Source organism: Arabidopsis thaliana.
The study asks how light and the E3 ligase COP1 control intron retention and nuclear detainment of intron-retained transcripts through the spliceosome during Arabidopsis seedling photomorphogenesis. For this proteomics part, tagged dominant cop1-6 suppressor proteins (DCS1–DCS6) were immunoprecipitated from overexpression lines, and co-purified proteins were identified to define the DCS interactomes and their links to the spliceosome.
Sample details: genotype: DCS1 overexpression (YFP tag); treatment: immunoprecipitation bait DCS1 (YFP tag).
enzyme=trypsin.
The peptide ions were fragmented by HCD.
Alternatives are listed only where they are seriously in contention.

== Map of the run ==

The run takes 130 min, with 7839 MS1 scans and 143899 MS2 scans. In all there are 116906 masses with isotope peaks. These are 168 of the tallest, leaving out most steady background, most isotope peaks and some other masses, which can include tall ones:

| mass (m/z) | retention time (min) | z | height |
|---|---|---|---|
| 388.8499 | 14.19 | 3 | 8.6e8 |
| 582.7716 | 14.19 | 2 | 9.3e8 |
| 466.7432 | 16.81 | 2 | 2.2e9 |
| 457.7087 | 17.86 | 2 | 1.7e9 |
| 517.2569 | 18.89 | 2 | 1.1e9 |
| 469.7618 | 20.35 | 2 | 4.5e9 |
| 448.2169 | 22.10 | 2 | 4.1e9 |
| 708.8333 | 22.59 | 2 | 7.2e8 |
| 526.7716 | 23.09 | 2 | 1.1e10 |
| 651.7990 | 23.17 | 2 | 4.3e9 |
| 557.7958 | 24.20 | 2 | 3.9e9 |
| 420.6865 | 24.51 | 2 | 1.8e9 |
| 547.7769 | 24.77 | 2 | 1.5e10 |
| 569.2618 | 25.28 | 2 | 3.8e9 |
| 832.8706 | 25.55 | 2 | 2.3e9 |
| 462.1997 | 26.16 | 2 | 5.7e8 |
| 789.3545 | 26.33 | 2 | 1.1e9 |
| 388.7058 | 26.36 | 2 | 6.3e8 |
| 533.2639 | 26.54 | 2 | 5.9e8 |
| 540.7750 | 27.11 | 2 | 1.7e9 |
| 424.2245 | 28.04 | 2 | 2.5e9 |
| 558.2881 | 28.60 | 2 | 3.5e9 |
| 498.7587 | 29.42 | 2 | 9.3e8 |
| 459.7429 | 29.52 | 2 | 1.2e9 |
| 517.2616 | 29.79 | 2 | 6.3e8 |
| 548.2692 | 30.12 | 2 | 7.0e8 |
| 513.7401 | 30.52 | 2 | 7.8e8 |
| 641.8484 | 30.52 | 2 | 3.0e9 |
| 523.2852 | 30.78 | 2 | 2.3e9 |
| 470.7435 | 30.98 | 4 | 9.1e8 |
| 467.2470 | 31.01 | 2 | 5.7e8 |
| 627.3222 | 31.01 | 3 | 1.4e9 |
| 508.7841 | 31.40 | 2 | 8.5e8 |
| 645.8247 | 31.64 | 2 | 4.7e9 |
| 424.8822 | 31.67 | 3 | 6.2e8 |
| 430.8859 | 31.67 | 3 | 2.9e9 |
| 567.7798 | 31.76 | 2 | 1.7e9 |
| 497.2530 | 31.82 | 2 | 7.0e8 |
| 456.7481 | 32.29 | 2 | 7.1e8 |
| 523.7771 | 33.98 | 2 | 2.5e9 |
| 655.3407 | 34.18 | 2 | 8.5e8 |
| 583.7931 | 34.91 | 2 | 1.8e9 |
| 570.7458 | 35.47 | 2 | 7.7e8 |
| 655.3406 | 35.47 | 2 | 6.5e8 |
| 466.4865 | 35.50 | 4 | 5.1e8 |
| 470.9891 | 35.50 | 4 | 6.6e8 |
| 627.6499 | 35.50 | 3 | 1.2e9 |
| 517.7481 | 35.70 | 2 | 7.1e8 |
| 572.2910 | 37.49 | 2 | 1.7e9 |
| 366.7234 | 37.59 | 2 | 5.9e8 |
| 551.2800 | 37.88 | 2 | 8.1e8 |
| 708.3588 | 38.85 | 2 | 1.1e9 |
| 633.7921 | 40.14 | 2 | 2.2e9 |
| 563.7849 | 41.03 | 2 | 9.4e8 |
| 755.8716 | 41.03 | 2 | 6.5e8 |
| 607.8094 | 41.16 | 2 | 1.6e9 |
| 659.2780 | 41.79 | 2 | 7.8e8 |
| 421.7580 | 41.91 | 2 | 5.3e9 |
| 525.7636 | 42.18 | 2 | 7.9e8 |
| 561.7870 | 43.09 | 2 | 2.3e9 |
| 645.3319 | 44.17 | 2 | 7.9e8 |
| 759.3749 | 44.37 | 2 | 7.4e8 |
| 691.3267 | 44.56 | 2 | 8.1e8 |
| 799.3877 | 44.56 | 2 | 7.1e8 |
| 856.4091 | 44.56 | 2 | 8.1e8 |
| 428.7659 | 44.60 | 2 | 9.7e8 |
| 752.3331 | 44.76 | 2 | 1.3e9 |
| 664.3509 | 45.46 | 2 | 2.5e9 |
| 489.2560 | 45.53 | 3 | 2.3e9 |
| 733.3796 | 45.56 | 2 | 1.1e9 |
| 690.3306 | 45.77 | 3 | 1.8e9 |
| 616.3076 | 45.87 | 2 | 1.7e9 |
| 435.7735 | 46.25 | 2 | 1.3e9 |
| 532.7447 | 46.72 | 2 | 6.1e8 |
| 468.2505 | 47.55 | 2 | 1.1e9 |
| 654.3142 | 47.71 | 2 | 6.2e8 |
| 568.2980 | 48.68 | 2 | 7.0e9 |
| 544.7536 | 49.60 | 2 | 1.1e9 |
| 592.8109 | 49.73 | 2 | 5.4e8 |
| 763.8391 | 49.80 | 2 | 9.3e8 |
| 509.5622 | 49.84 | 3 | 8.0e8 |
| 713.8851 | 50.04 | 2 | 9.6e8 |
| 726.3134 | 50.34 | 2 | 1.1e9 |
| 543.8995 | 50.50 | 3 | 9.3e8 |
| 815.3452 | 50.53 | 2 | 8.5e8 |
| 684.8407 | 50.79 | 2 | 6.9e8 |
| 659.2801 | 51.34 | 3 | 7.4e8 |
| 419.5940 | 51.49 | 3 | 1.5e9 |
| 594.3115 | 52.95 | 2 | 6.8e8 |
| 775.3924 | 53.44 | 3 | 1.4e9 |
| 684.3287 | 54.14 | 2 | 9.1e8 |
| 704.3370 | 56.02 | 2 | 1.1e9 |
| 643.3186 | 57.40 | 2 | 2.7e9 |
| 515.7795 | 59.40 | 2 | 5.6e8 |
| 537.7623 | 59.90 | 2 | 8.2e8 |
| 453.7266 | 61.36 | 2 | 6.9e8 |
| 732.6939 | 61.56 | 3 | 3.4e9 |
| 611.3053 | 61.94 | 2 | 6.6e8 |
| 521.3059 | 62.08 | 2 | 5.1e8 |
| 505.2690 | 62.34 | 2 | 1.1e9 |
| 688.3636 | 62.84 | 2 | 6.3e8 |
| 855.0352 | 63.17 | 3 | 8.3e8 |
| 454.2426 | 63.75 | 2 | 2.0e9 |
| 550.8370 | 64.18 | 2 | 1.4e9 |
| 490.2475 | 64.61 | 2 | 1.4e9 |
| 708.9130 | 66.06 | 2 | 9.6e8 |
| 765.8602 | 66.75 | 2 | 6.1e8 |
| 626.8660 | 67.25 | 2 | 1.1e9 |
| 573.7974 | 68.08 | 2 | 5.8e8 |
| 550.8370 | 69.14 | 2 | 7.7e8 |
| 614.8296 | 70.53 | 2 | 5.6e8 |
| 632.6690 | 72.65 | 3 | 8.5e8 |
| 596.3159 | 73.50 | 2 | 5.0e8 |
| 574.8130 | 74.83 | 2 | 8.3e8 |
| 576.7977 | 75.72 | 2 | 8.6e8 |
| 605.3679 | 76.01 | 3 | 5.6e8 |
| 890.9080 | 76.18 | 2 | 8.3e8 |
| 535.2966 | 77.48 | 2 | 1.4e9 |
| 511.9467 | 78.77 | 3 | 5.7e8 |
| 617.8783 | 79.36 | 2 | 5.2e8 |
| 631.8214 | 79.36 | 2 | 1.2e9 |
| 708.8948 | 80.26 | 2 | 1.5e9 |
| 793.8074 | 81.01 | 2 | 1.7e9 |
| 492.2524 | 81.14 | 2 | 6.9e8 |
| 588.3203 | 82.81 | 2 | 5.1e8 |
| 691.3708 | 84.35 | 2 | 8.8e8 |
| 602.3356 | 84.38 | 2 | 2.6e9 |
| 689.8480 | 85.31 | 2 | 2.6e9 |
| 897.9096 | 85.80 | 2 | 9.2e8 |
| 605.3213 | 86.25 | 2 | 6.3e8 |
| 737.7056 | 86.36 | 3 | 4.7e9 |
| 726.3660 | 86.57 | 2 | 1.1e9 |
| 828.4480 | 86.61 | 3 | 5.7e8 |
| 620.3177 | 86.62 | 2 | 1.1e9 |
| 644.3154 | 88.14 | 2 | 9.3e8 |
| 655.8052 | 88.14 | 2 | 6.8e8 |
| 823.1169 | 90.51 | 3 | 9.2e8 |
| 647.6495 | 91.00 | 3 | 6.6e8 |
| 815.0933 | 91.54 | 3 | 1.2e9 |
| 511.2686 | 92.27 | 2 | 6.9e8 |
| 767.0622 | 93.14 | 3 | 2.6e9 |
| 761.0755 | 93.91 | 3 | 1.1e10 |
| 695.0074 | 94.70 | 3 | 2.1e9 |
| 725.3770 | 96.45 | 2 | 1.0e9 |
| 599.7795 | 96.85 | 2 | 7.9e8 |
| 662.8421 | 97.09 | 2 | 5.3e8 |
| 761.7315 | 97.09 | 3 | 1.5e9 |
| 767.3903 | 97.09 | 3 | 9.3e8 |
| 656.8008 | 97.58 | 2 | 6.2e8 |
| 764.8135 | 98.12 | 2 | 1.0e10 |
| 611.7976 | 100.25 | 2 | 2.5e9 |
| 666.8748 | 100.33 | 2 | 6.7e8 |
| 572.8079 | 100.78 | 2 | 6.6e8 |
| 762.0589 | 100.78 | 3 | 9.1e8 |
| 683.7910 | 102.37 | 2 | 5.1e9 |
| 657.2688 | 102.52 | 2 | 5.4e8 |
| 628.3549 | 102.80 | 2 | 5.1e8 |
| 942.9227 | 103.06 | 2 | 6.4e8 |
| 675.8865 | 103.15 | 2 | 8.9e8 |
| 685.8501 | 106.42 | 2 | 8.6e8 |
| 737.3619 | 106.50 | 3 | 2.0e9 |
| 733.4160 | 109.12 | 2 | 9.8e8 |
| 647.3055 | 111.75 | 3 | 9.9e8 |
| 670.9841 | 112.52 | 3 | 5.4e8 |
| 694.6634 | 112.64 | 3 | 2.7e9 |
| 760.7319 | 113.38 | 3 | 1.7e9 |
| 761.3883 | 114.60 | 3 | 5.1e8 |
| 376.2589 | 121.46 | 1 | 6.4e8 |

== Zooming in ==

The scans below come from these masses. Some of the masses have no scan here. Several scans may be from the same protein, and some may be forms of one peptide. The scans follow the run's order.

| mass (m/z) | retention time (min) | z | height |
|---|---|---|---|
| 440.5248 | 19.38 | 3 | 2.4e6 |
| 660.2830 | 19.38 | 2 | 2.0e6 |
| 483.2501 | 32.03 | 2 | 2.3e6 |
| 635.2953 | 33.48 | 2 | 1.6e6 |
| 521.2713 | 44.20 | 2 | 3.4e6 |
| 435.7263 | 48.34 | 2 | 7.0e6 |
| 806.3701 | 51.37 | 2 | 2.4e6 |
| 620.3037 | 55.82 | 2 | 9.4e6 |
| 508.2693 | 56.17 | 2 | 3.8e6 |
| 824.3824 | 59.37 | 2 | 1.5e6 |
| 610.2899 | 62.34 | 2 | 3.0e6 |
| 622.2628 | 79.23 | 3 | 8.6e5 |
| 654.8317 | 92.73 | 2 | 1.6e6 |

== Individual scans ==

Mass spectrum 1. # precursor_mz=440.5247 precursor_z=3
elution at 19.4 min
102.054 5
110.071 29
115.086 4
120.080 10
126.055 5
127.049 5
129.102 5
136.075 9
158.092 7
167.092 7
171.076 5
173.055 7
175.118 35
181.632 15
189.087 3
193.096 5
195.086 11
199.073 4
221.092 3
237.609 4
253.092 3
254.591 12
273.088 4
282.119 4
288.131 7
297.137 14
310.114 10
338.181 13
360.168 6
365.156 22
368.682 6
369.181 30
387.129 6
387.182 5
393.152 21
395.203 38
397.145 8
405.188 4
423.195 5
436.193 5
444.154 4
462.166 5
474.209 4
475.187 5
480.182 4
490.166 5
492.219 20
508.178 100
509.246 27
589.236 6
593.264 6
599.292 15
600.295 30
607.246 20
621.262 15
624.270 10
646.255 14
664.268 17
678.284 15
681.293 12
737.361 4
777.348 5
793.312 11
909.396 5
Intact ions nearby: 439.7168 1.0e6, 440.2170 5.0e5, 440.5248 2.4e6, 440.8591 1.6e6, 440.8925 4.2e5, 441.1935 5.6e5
First choice: ESGHDLGDNGYR
ID confidence: near certain, 99%
Protein: Protein EARLY STARVATION 1, chloroplastic (ESV1, F4I9G2)
Fragment annotation: 175.118: y1; 338.181: y2; 395.203: y3; 509.246: y4; 624.270: y5; 681.293: y6; 909.396: y8; 158.092: y1-NH3; 492.219: y4-NH3; 607.246: y5-NH3; 664.268: y6-NH3; 777.348: y7-NH3; 199.073: b2-H2O; 393.152: b4-H2O; 508.178: b5-H2O; 254.591: b5-H2O++; 621.262: b6-H2O; 678.284: b7-H2O; 793.312: b8-H2O; 102.054: a1; 189.087: a2; 167.092: int(GH-CO); 173.055: int(GD); 193.096: int(GY-CO); 195.086: int(GH); 221.092: int(GY); 253.092: int(HD); 282.119: int(SGH); 310.114: int(GHD); 397.145: int(SGHD); 423.195: int(GHDL); 110.071: imm(H); 136.075: imm(Y)

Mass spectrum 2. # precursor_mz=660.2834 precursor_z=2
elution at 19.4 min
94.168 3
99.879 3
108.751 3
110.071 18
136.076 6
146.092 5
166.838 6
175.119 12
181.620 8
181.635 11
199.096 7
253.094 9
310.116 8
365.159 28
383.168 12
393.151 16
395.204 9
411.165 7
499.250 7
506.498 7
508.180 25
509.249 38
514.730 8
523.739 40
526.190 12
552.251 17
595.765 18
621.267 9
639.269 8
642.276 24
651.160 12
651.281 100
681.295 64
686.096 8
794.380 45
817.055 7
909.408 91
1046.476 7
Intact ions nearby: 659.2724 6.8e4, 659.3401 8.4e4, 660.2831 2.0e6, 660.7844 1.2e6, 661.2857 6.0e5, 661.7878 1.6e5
The same neutral mass as scan 1, in a different charge state and at about the same time. Recurring here: scan 1's y1, y3, y4, y6 and y8.
First choice: ESGHDLGDNGYR
ID confidence: near certain, 99%
Protein: Protein EARLY STARVATION 1, chloroplastic (ESV1, F4I9G2)
Fragment annotation: 175.119: y1; 395.204: y3; 509.249: y4; 681.295: y6; 794.380: y7; 909.408: y8; 1046.476: y9; 523.739: y9++; 552.251: y10++; 595.765: y11++; 411.165: b4; 526.190: b5; 639.269: b6; 514.730: y9-H2O++; 393.151: b4-H2O; 508.180: b5-H2O; 621.267: b6-H2O; 383.168: a4; 651.281: precursor-H2O++; 253.094: int(HD); 310.116: int(GHD); 110.071: imm(H); 136.076: imm(Y)

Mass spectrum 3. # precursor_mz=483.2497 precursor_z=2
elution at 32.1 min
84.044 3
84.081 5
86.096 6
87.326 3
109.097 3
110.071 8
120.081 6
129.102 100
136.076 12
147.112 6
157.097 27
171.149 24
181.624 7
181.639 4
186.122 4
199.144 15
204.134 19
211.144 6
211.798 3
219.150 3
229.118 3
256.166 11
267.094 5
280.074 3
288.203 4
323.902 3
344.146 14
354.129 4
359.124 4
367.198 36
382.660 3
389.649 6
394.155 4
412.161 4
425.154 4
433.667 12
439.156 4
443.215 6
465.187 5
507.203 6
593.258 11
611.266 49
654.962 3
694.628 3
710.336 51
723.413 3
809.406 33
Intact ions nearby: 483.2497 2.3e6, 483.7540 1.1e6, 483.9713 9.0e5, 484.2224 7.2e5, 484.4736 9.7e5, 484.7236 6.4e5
First choice: GVVVEDYGK
ID confidence: near certain, 99%
Protein: hypothetical protein (AXX17_At3g04570, A0A384LLQ1)
Fragment annotation: 147.112: y1; 204.134: y2; 367.198: y3; 611.266: y5; 710.336: y6; 809.406: y7; 157.097: b2; 256.166: b3; 186.122: y2-H2O; 593.258: y5-H2O; 129.102: a2; 171.149: int(VV-CO); 199.144: int(VV); 229.118: int(VE); 344.146: int(VED); 443.215: int(VVED); 84.044: imm(E-H2O); 84.081: imm(K-NH3); 136.076: imm(Y)

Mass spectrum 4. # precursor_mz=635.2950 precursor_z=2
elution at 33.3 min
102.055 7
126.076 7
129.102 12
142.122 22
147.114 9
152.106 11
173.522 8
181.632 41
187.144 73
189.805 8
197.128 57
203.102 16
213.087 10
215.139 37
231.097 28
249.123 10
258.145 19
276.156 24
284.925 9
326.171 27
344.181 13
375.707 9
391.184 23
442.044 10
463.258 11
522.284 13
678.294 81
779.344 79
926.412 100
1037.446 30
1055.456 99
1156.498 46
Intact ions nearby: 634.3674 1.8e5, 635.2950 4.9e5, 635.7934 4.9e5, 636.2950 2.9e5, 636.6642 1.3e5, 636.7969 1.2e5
First choice: ITEFTGTEDEK
ID confidence: near certain, 99%
Protein: hypothetical protein (AXX17_At3g04570, A0A384LLQ1)
Fragment annotation: 147.114: y1; 276.156: y2; 391.184: y3; 678.294: y6; 779.344: y7; 926.412: y8; 1055.456: y9; 1156.498: y10; 215.139: b2; 344.181: b3; 129.102: y1-H2O; 258.145: y2-H2O; 1037.446: y9-H2O; 197.128: b2-H2O; 326.171: b3-H2O; 187.144: a2; 203.102: int(TE-CO); 213.087: int(TE-H2O); 231.097: int(TE); 249.123: int(FT); 102.055: imm(E)

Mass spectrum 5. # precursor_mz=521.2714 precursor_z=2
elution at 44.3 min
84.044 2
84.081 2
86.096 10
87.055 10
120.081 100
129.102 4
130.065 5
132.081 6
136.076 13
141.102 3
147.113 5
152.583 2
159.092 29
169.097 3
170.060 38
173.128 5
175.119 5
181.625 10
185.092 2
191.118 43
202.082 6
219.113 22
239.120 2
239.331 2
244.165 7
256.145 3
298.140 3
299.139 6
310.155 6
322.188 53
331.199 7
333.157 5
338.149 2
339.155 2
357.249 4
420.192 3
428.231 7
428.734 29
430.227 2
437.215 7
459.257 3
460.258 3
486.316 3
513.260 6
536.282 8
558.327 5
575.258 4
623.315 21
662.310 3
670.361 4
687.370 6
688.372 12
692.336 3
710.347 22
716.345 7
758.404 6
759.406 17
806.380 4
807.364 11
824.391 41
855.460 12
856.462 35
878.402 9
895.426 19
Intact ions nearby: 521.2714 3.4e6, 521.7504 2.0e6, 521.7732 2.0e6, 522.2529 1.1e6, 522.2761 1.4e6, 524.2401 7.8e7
First choice: WPAEVQSPK
ID confidence: near certain, 99%
Protein: hypothetical protein (AXX17_At3g04570, A0A384LLQ1)
Fragment annotation: 147.113: y1; 244.165: y2; 331.199: y3; 459.257: y4; 558.327: y5; 687.370: y6; 758.404: y7; 855.460: y8; 428.231: y8++; 895.426: b8; 129.102: y1-H2O; 878.402: b8-NH3; 256.145: a2; 84.044: imm(E-H2O); 84.081: imm(K-NH3); 159.092: imm(W)

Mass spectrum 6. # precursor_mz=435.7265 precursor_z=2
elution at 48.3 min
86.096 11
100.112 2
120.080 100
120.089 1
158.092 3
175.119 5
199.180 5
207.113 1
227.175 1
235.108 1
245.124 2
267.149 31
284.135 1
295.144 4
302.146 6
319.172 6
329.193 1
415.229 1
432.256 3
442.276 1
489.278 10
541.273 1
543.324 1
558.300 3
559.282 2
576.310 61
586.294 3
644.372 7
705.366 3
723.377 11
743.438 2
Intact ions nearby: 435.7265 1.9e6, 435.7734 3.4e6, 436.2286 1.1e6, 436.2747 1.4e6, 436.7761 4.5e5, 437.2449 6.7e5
First choice: FFSGIGSR
ID confidence: near certain, 99%
Protein: Protein EARLY STARVATION 1, chloroplastic (ESV1, F4I9G2)
Fragment annotation: 175.119: y1; 319.172: y3; 432.256: y4; 489.278: y5; 576.310: y6; 723.377: y7; 295.144: b2; 158.092: y1-NH3; 245.124: y2-NH3; 302.146: y3-NH3; 415.229: y4-NH3; 558.300: y6-H2O; 559.282: y6-NH3; 705.366: y7-H2O; 267.149: a2; 207.113: int(FS-CO); 235.108: int(FS); 86.096: imm(L/I); 120.080: imm(F)

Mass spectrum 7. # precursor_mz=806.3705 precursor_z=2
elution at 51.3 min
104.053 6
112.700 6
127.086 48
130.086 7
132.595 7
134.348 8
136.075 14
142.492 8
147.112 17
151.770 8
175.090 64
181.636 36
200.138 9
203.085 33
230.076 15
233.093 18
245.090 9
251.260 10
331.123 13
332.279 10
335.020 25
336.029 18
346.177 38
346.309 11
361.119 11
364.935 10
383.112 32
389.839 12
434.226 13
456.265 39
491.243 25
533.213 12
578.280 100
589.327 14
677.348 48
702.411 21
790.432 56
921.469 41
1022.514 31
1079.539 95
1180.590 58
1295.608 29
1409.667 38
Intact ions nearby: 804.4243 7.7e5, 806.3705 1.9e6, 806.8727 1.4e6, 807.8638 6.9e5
First choice: AMNDTGTMLVSGGTEK
ID confidence: near certain, 99%
Protein: hypothetical protein (AXX17_At3g04570, A0A384LLQ1)
Fragment annotation: 147.112: y1; 434.226: y4; 491.243: y5; 578.280: y6; 677.348: y7; 790.432: y8; 921.469: y9; 1022.514: y10; 1079.539: y11; 1180.590: y12; 1295.608: y13; 1409.667: y14; 203.085: b2; 130.086: y1-NH3; 175.090: a2; 230.076: int(ND); 331.123: int(NDT); 346.177: int(TML); 361.119: int(MND); 104.053: imm(M)

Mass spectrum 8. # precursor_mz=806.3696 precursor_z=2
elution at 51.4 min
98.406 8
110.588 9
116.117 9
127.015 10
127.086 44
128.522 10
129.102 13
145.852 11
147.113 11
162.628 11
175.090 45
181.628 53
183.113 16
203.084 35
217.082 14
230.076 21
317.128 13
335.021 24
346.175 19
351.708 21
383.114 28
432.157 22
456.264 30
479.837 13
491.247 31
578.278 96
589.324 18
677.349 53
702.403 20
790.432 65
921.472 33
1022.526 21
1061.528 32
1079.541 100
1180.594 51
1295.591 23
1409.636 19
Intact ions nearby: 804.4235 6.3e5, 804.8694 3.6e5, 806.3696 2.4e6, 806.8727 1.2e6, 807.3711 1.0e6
The same precursor as scan 7 and at about the same time. Recurring here: scan 7's y5, y6, y7, y8, y9, y10, y11 and y12.
First choice: AMNDTGTMLVSGGTEK
ID confidence: near certain, 99%
Protein: hypothetical protein (AXX17_At3g04570, A0A384LLQ1)
Fragment annotation: 147.113: y1; 491.247: y5; 578.278: y6; 677.349: y7; 790.432: y8; 921.472: y9; 1022.526: y10; 1079.541: y11; 1180.594: y12; 203.084: b2; 317.128: b3; 432.157: b4; 129.102: y1-H2O; 1061.528: y11-H2O; 175.090: a2; 217.082: int(DT); 230.076: int(ND)

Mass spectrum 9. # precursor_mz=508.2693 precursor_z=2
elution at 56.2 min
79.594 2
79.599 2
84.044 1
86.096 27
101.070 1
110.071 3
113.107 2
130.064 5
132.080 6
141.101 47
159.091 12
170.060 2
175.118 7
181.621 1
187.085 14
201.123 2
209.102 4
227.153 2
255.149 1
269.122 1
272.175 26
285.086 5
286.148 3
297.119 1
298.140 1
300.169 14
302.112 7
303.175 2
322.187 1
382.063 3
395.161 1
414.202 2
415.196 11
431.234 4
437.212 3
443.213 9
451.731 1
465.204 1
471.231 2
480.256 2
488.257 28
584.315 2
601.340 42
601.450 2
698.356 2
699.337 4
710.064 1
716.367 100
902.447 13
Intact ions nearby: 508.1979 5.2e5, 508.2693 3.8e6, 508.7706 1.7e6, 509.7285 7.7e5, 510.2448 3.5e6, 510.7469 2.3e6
First choice: LWDLGQQR
ID confidence: near certain, 99%
Protein: hypothetical protein (AXX17_At3g04570, A0A384LLQ1)
Fragment annotation: 175.118: y1; 303.175: y2; 431.234: y3; 488.257: y4; 601.340: y5; 716.367: y6; 902.447: y7; 451.731: y7++; 300.169: b2; 415.196: b3; 286.148: y2-NH3; 471.231: y4-NH3; 584.315: y5-NH3; 698.356: y6-H2O; 699.337: y6-NH3; 443.213: y7-NH3++; 272.175: a2; 302.112: int(WD); 84.044: imm(Q-NH3); 86.096: imm(L/I); 101.070: imm(Q); 159.091: imm(W)

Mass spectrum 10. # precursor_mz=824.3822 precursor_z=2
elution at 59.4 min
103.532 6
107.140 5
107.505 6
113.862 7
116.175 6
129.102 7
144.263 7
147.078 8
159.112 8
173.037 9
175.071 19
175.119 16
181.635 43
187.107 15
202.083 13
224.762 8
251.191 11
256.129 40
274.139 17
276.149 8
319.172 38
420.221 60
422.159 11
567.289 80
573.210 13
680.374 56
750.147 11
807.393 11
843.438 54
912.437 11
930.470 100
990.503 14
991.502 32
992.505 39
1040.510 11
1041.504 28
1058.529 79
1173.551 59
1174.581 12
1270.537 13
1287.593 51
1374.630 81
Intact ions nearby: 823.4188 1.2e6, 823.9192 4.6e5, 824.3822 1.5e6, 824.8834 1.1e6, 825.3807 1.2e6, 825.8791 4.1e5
First choice: SSVSNDQSYLFTGSR
ID confidence: near certain, 99%
Protein: hypothetical protein (AXX17_At3g04570, A0A384LLQ1)
Fragment annotation: 175.119: y1; 319.172: y3; 420.221: y4; 567.289: y5; 680.374: y6; 843.438: y7; 930.470: y8; 1058.529: y9; 1173.551: y10; 1287.593: y11; 1374.630: y12; 175.071: b2; 274.139: b3; 1040.510: y9-H2O; 1041.504: y9-NH3; 256.129: b3-H2O; 573.210: b6-NH3; 147.078: a2; 159.112: int(SV-CO); 187.107: int(SV); 202.083: int(SN)

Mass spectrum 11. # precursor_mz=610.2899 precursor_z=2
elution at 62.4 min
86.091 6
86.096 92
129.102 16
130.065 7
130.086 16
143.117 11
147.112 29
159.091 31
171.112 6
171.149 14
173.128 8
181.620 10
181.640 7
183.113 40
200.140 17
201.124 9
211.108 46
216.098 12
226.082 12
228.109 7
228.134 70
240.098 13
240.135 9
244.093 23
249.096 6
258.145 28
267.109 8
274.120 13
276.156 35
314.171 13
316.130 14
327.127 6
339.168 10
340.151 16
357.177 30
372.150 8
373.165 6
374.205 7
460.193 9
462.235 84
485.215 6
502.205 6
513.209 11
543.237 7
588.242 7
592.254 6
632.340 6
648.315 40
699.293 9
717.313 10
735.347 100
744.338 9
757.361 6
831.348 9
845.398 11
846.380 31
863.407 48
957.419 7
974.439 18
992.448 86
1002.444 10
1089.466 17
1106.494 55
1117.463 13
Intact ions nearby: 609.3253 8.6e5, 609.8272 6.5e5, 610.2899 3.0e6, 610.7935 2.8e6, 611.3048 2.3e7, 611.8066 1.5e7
First choice: LNEQSWWEK
ID confidence: near certain, 99%
Protein: Protein EARLY STARVATION 1, chloroplastic (ESV1, F4I9G2)
Fragment annotation: 147.112: y1; 276.156: y2; 462.235: y3; 648.315: y4; 735.347: y5; 863.407: y6; 992.448: y7; 1106.494: y8; 228.134: b2; 357.177: b3; 129.102: y1-H2O; 130.086: y1-NH3; 258.145: y2-H2O; 845.398: y6-H2O; 846.380: y6-NH3; 974.439: y7-H2O; 1089.466: y8-NH3; 211.108: b2-NH3; 339.168: b3-H2O; 340.151: b3-NH3; 200.140: a2; 216.098: int(QS); 226.082: int(NE-H2O); 244.093: int(NE); 274.120: int(SW); 316.130: int(WE); 372.150: int(NEQ); 373.165: int(WW); 502.205: int(WWE); 86.096: imm(L/I); 159.091: imm(W)

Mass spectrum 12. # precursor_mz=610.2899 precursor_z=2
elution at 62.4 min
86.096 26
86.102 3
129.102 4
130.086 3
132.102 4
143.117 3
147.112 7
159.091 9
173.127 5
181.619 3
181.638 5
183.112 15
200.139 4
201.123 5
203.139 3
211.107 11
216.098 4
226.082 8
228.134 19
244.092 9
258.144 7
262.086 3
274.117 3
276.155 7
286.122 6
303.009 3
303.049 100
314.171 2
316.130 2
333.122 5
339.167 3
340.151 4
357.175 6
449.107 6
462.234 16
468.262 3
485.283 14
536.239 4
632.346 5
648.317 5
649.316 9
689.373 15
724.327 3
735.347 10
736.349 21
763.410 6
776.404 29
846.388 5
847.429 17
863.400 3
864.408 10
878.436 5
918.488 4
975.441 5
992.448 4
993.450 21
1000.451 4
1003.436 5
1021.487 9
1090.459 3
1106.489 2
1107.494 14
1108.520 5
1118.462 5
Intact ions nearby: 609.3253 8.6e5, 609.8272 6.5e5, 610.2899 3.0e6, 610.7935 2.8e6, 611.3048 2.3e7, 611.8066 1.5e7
Same precursor as scan 11 and at about the same time. The peaks in common include that scan's y1, y2, y3, y4, y5, y6, y7 and y8.
First choice: LNEQSWWEK
ID confidence: near certain, 99%
Protein: Protein EARLY STARVATION 1, chloroplastic (ESV1, F4I9G2)
Fragment annotation: 147.112: y1; 276.155: y2; 462.234: y3; 648.317: y4; 735.347: y5; 863.400: y6; 992.448: y7; 1106.489: y8; 228.134: b2; 357.175: b3; 129.102: y1-H2O; 130.086: y1-NH3; 258.144: y2-H2O; 846.388: y6-NH3; 211.107: b2-NH3; 339.167: b3-H2O; 340.151: b3-NH3; 200.139: a2; 86.096: imm(L/I); 159.091: imm(W)

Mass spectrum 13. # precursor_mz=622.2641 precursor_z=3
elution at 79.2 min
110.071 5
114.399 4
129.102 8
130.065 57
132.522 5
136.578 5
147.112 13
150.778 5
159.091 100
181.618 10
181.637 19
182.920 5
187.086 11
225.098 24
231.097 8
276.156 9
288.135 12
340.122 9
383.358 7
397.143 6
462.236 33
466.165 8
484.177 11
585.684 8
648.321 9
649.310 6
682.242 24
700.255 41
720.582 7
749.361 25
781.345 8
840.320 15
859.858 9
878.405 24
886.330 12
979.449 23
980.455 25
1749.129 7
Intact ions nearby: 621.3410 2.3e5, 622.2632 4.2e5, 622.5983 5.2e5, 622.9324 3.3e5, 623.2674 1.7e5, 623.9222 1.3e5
First choice: SHDGSSEWTETWWEK
ID confidence: near certain, 99%
Protein: Protein EARLY STARVATION 1, chloroplastic (ESV1, F4I9G2)
Fragment annotation: 147.112: y1; 276.156: y2; 462.236: y3; 648.321: y4; 749.361: y5; 878.405: y6; 979.449: y7; 225.098: b2; 340.122: b3; 397.143: b4; 484.177: b5; 700.255: b7; 886.330: b8; 129.102: y1-H2O; 466.165: b5-H2O; 682.242: b7-H2O; 231.097: int(TE); 288.135: int(WT); 110.071: imm(H); 159.091: imm(W); 980.455: y7 13C

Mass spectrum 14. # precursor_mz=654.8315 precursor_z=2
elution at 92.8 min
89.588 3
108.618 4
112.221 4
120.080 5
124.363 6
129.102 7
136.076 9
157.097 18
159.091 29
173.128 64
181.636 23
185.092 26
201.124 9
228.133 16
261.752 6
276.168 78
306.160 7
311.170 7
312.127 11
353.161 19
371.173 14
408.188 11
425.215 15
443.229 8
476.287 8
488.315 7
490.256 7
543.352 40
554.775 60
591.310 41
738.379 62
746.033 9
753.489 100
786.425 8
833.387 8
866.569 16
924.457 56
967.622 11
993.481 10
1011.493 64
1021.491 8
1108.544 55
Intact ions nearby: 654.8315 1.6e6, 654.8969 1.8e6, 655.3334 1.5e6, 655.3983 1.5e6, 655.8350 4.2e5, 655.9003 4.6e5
First choice: SIPSWFTVDTR
ID confidence: near certain, 99%
Protein: hypothetical protein (AXX17_At3g04570, A0A384LLQ1)
Fragment annotation: 276.168: y2; 591.310: y5; 738.379: y6; 924.457: y7; 1011.493: y8; 1108.544: y9; 554.775: y9++; 201.124: b2; 993.481: y8-H2O; 173.128: a2; 157.097: int(PS-CO); 185.092: int(PS); 353.161: int(PSW-H2O); 371.173: int(PSW); 120.080: imm(F); 159.091: imm(W)

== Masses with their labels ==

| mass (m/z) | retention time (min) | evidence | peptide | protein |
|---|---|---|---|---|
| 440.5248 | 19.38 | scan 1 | ESGHDLGDNGYR | ESV1 |
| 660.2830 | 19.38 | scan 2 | ESGHDLGDNGYR | ESV1 |
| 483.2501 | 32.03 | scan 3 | GVVVEDYGK | hypothetical protein (A0A384LLQ1) |
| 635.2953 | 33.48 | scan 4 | ITEFTGTEDEK | hypothetical protein (A0A384LLQ1) |
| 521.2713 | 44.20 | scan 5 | WPAEVQSPK | hypothetical protein (A0A384LLQ1) |
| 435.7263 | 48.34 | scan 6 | FFSGIGSR | ESV1 |
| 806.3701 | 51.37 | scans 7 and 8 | AMNDTGTMLVSGGTEK | hypothetical protein (A0A384LLQ1) |
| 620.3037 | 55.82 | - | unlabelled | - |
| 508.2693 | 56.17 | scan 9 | LWDLGQQR | hypothetical protein (A0A384LLQ1) |
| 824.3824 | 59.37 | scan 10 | SSVSNDQSYLFTGSR | hypothetical protein (A0A384LLQ1) |
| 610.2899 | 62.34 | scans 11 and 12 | LNEQSWWEK | ESV1 |
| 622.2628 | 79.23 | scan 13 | SHDGSSEWTETWWEK | ESV1 |
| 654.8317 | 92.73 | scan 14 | SIPSWFTVDTR | hypothetical protein (A0A384LLQ1) |

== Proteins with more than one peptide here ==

- Scans 1, 2, 6, 11, 12 and 13: 4 peptides of Protein EARLY STARVATION 1, chloroplastic (ESV1, F4I9G2). These scans cover residues 156-167, 177-191, 274-282 and 317-324 of its 426 residues.
- Scans 3, 4, 5, 7, 8, 9, 10 and 14: 7 peptides of hypothetical protein (AXX17_At3g04570, A0A384LLQ1). These scans cover residues 46-60, 220-235, 281-288, 363-371, 445-453, 468-478 and 597-607 of its 753 residues.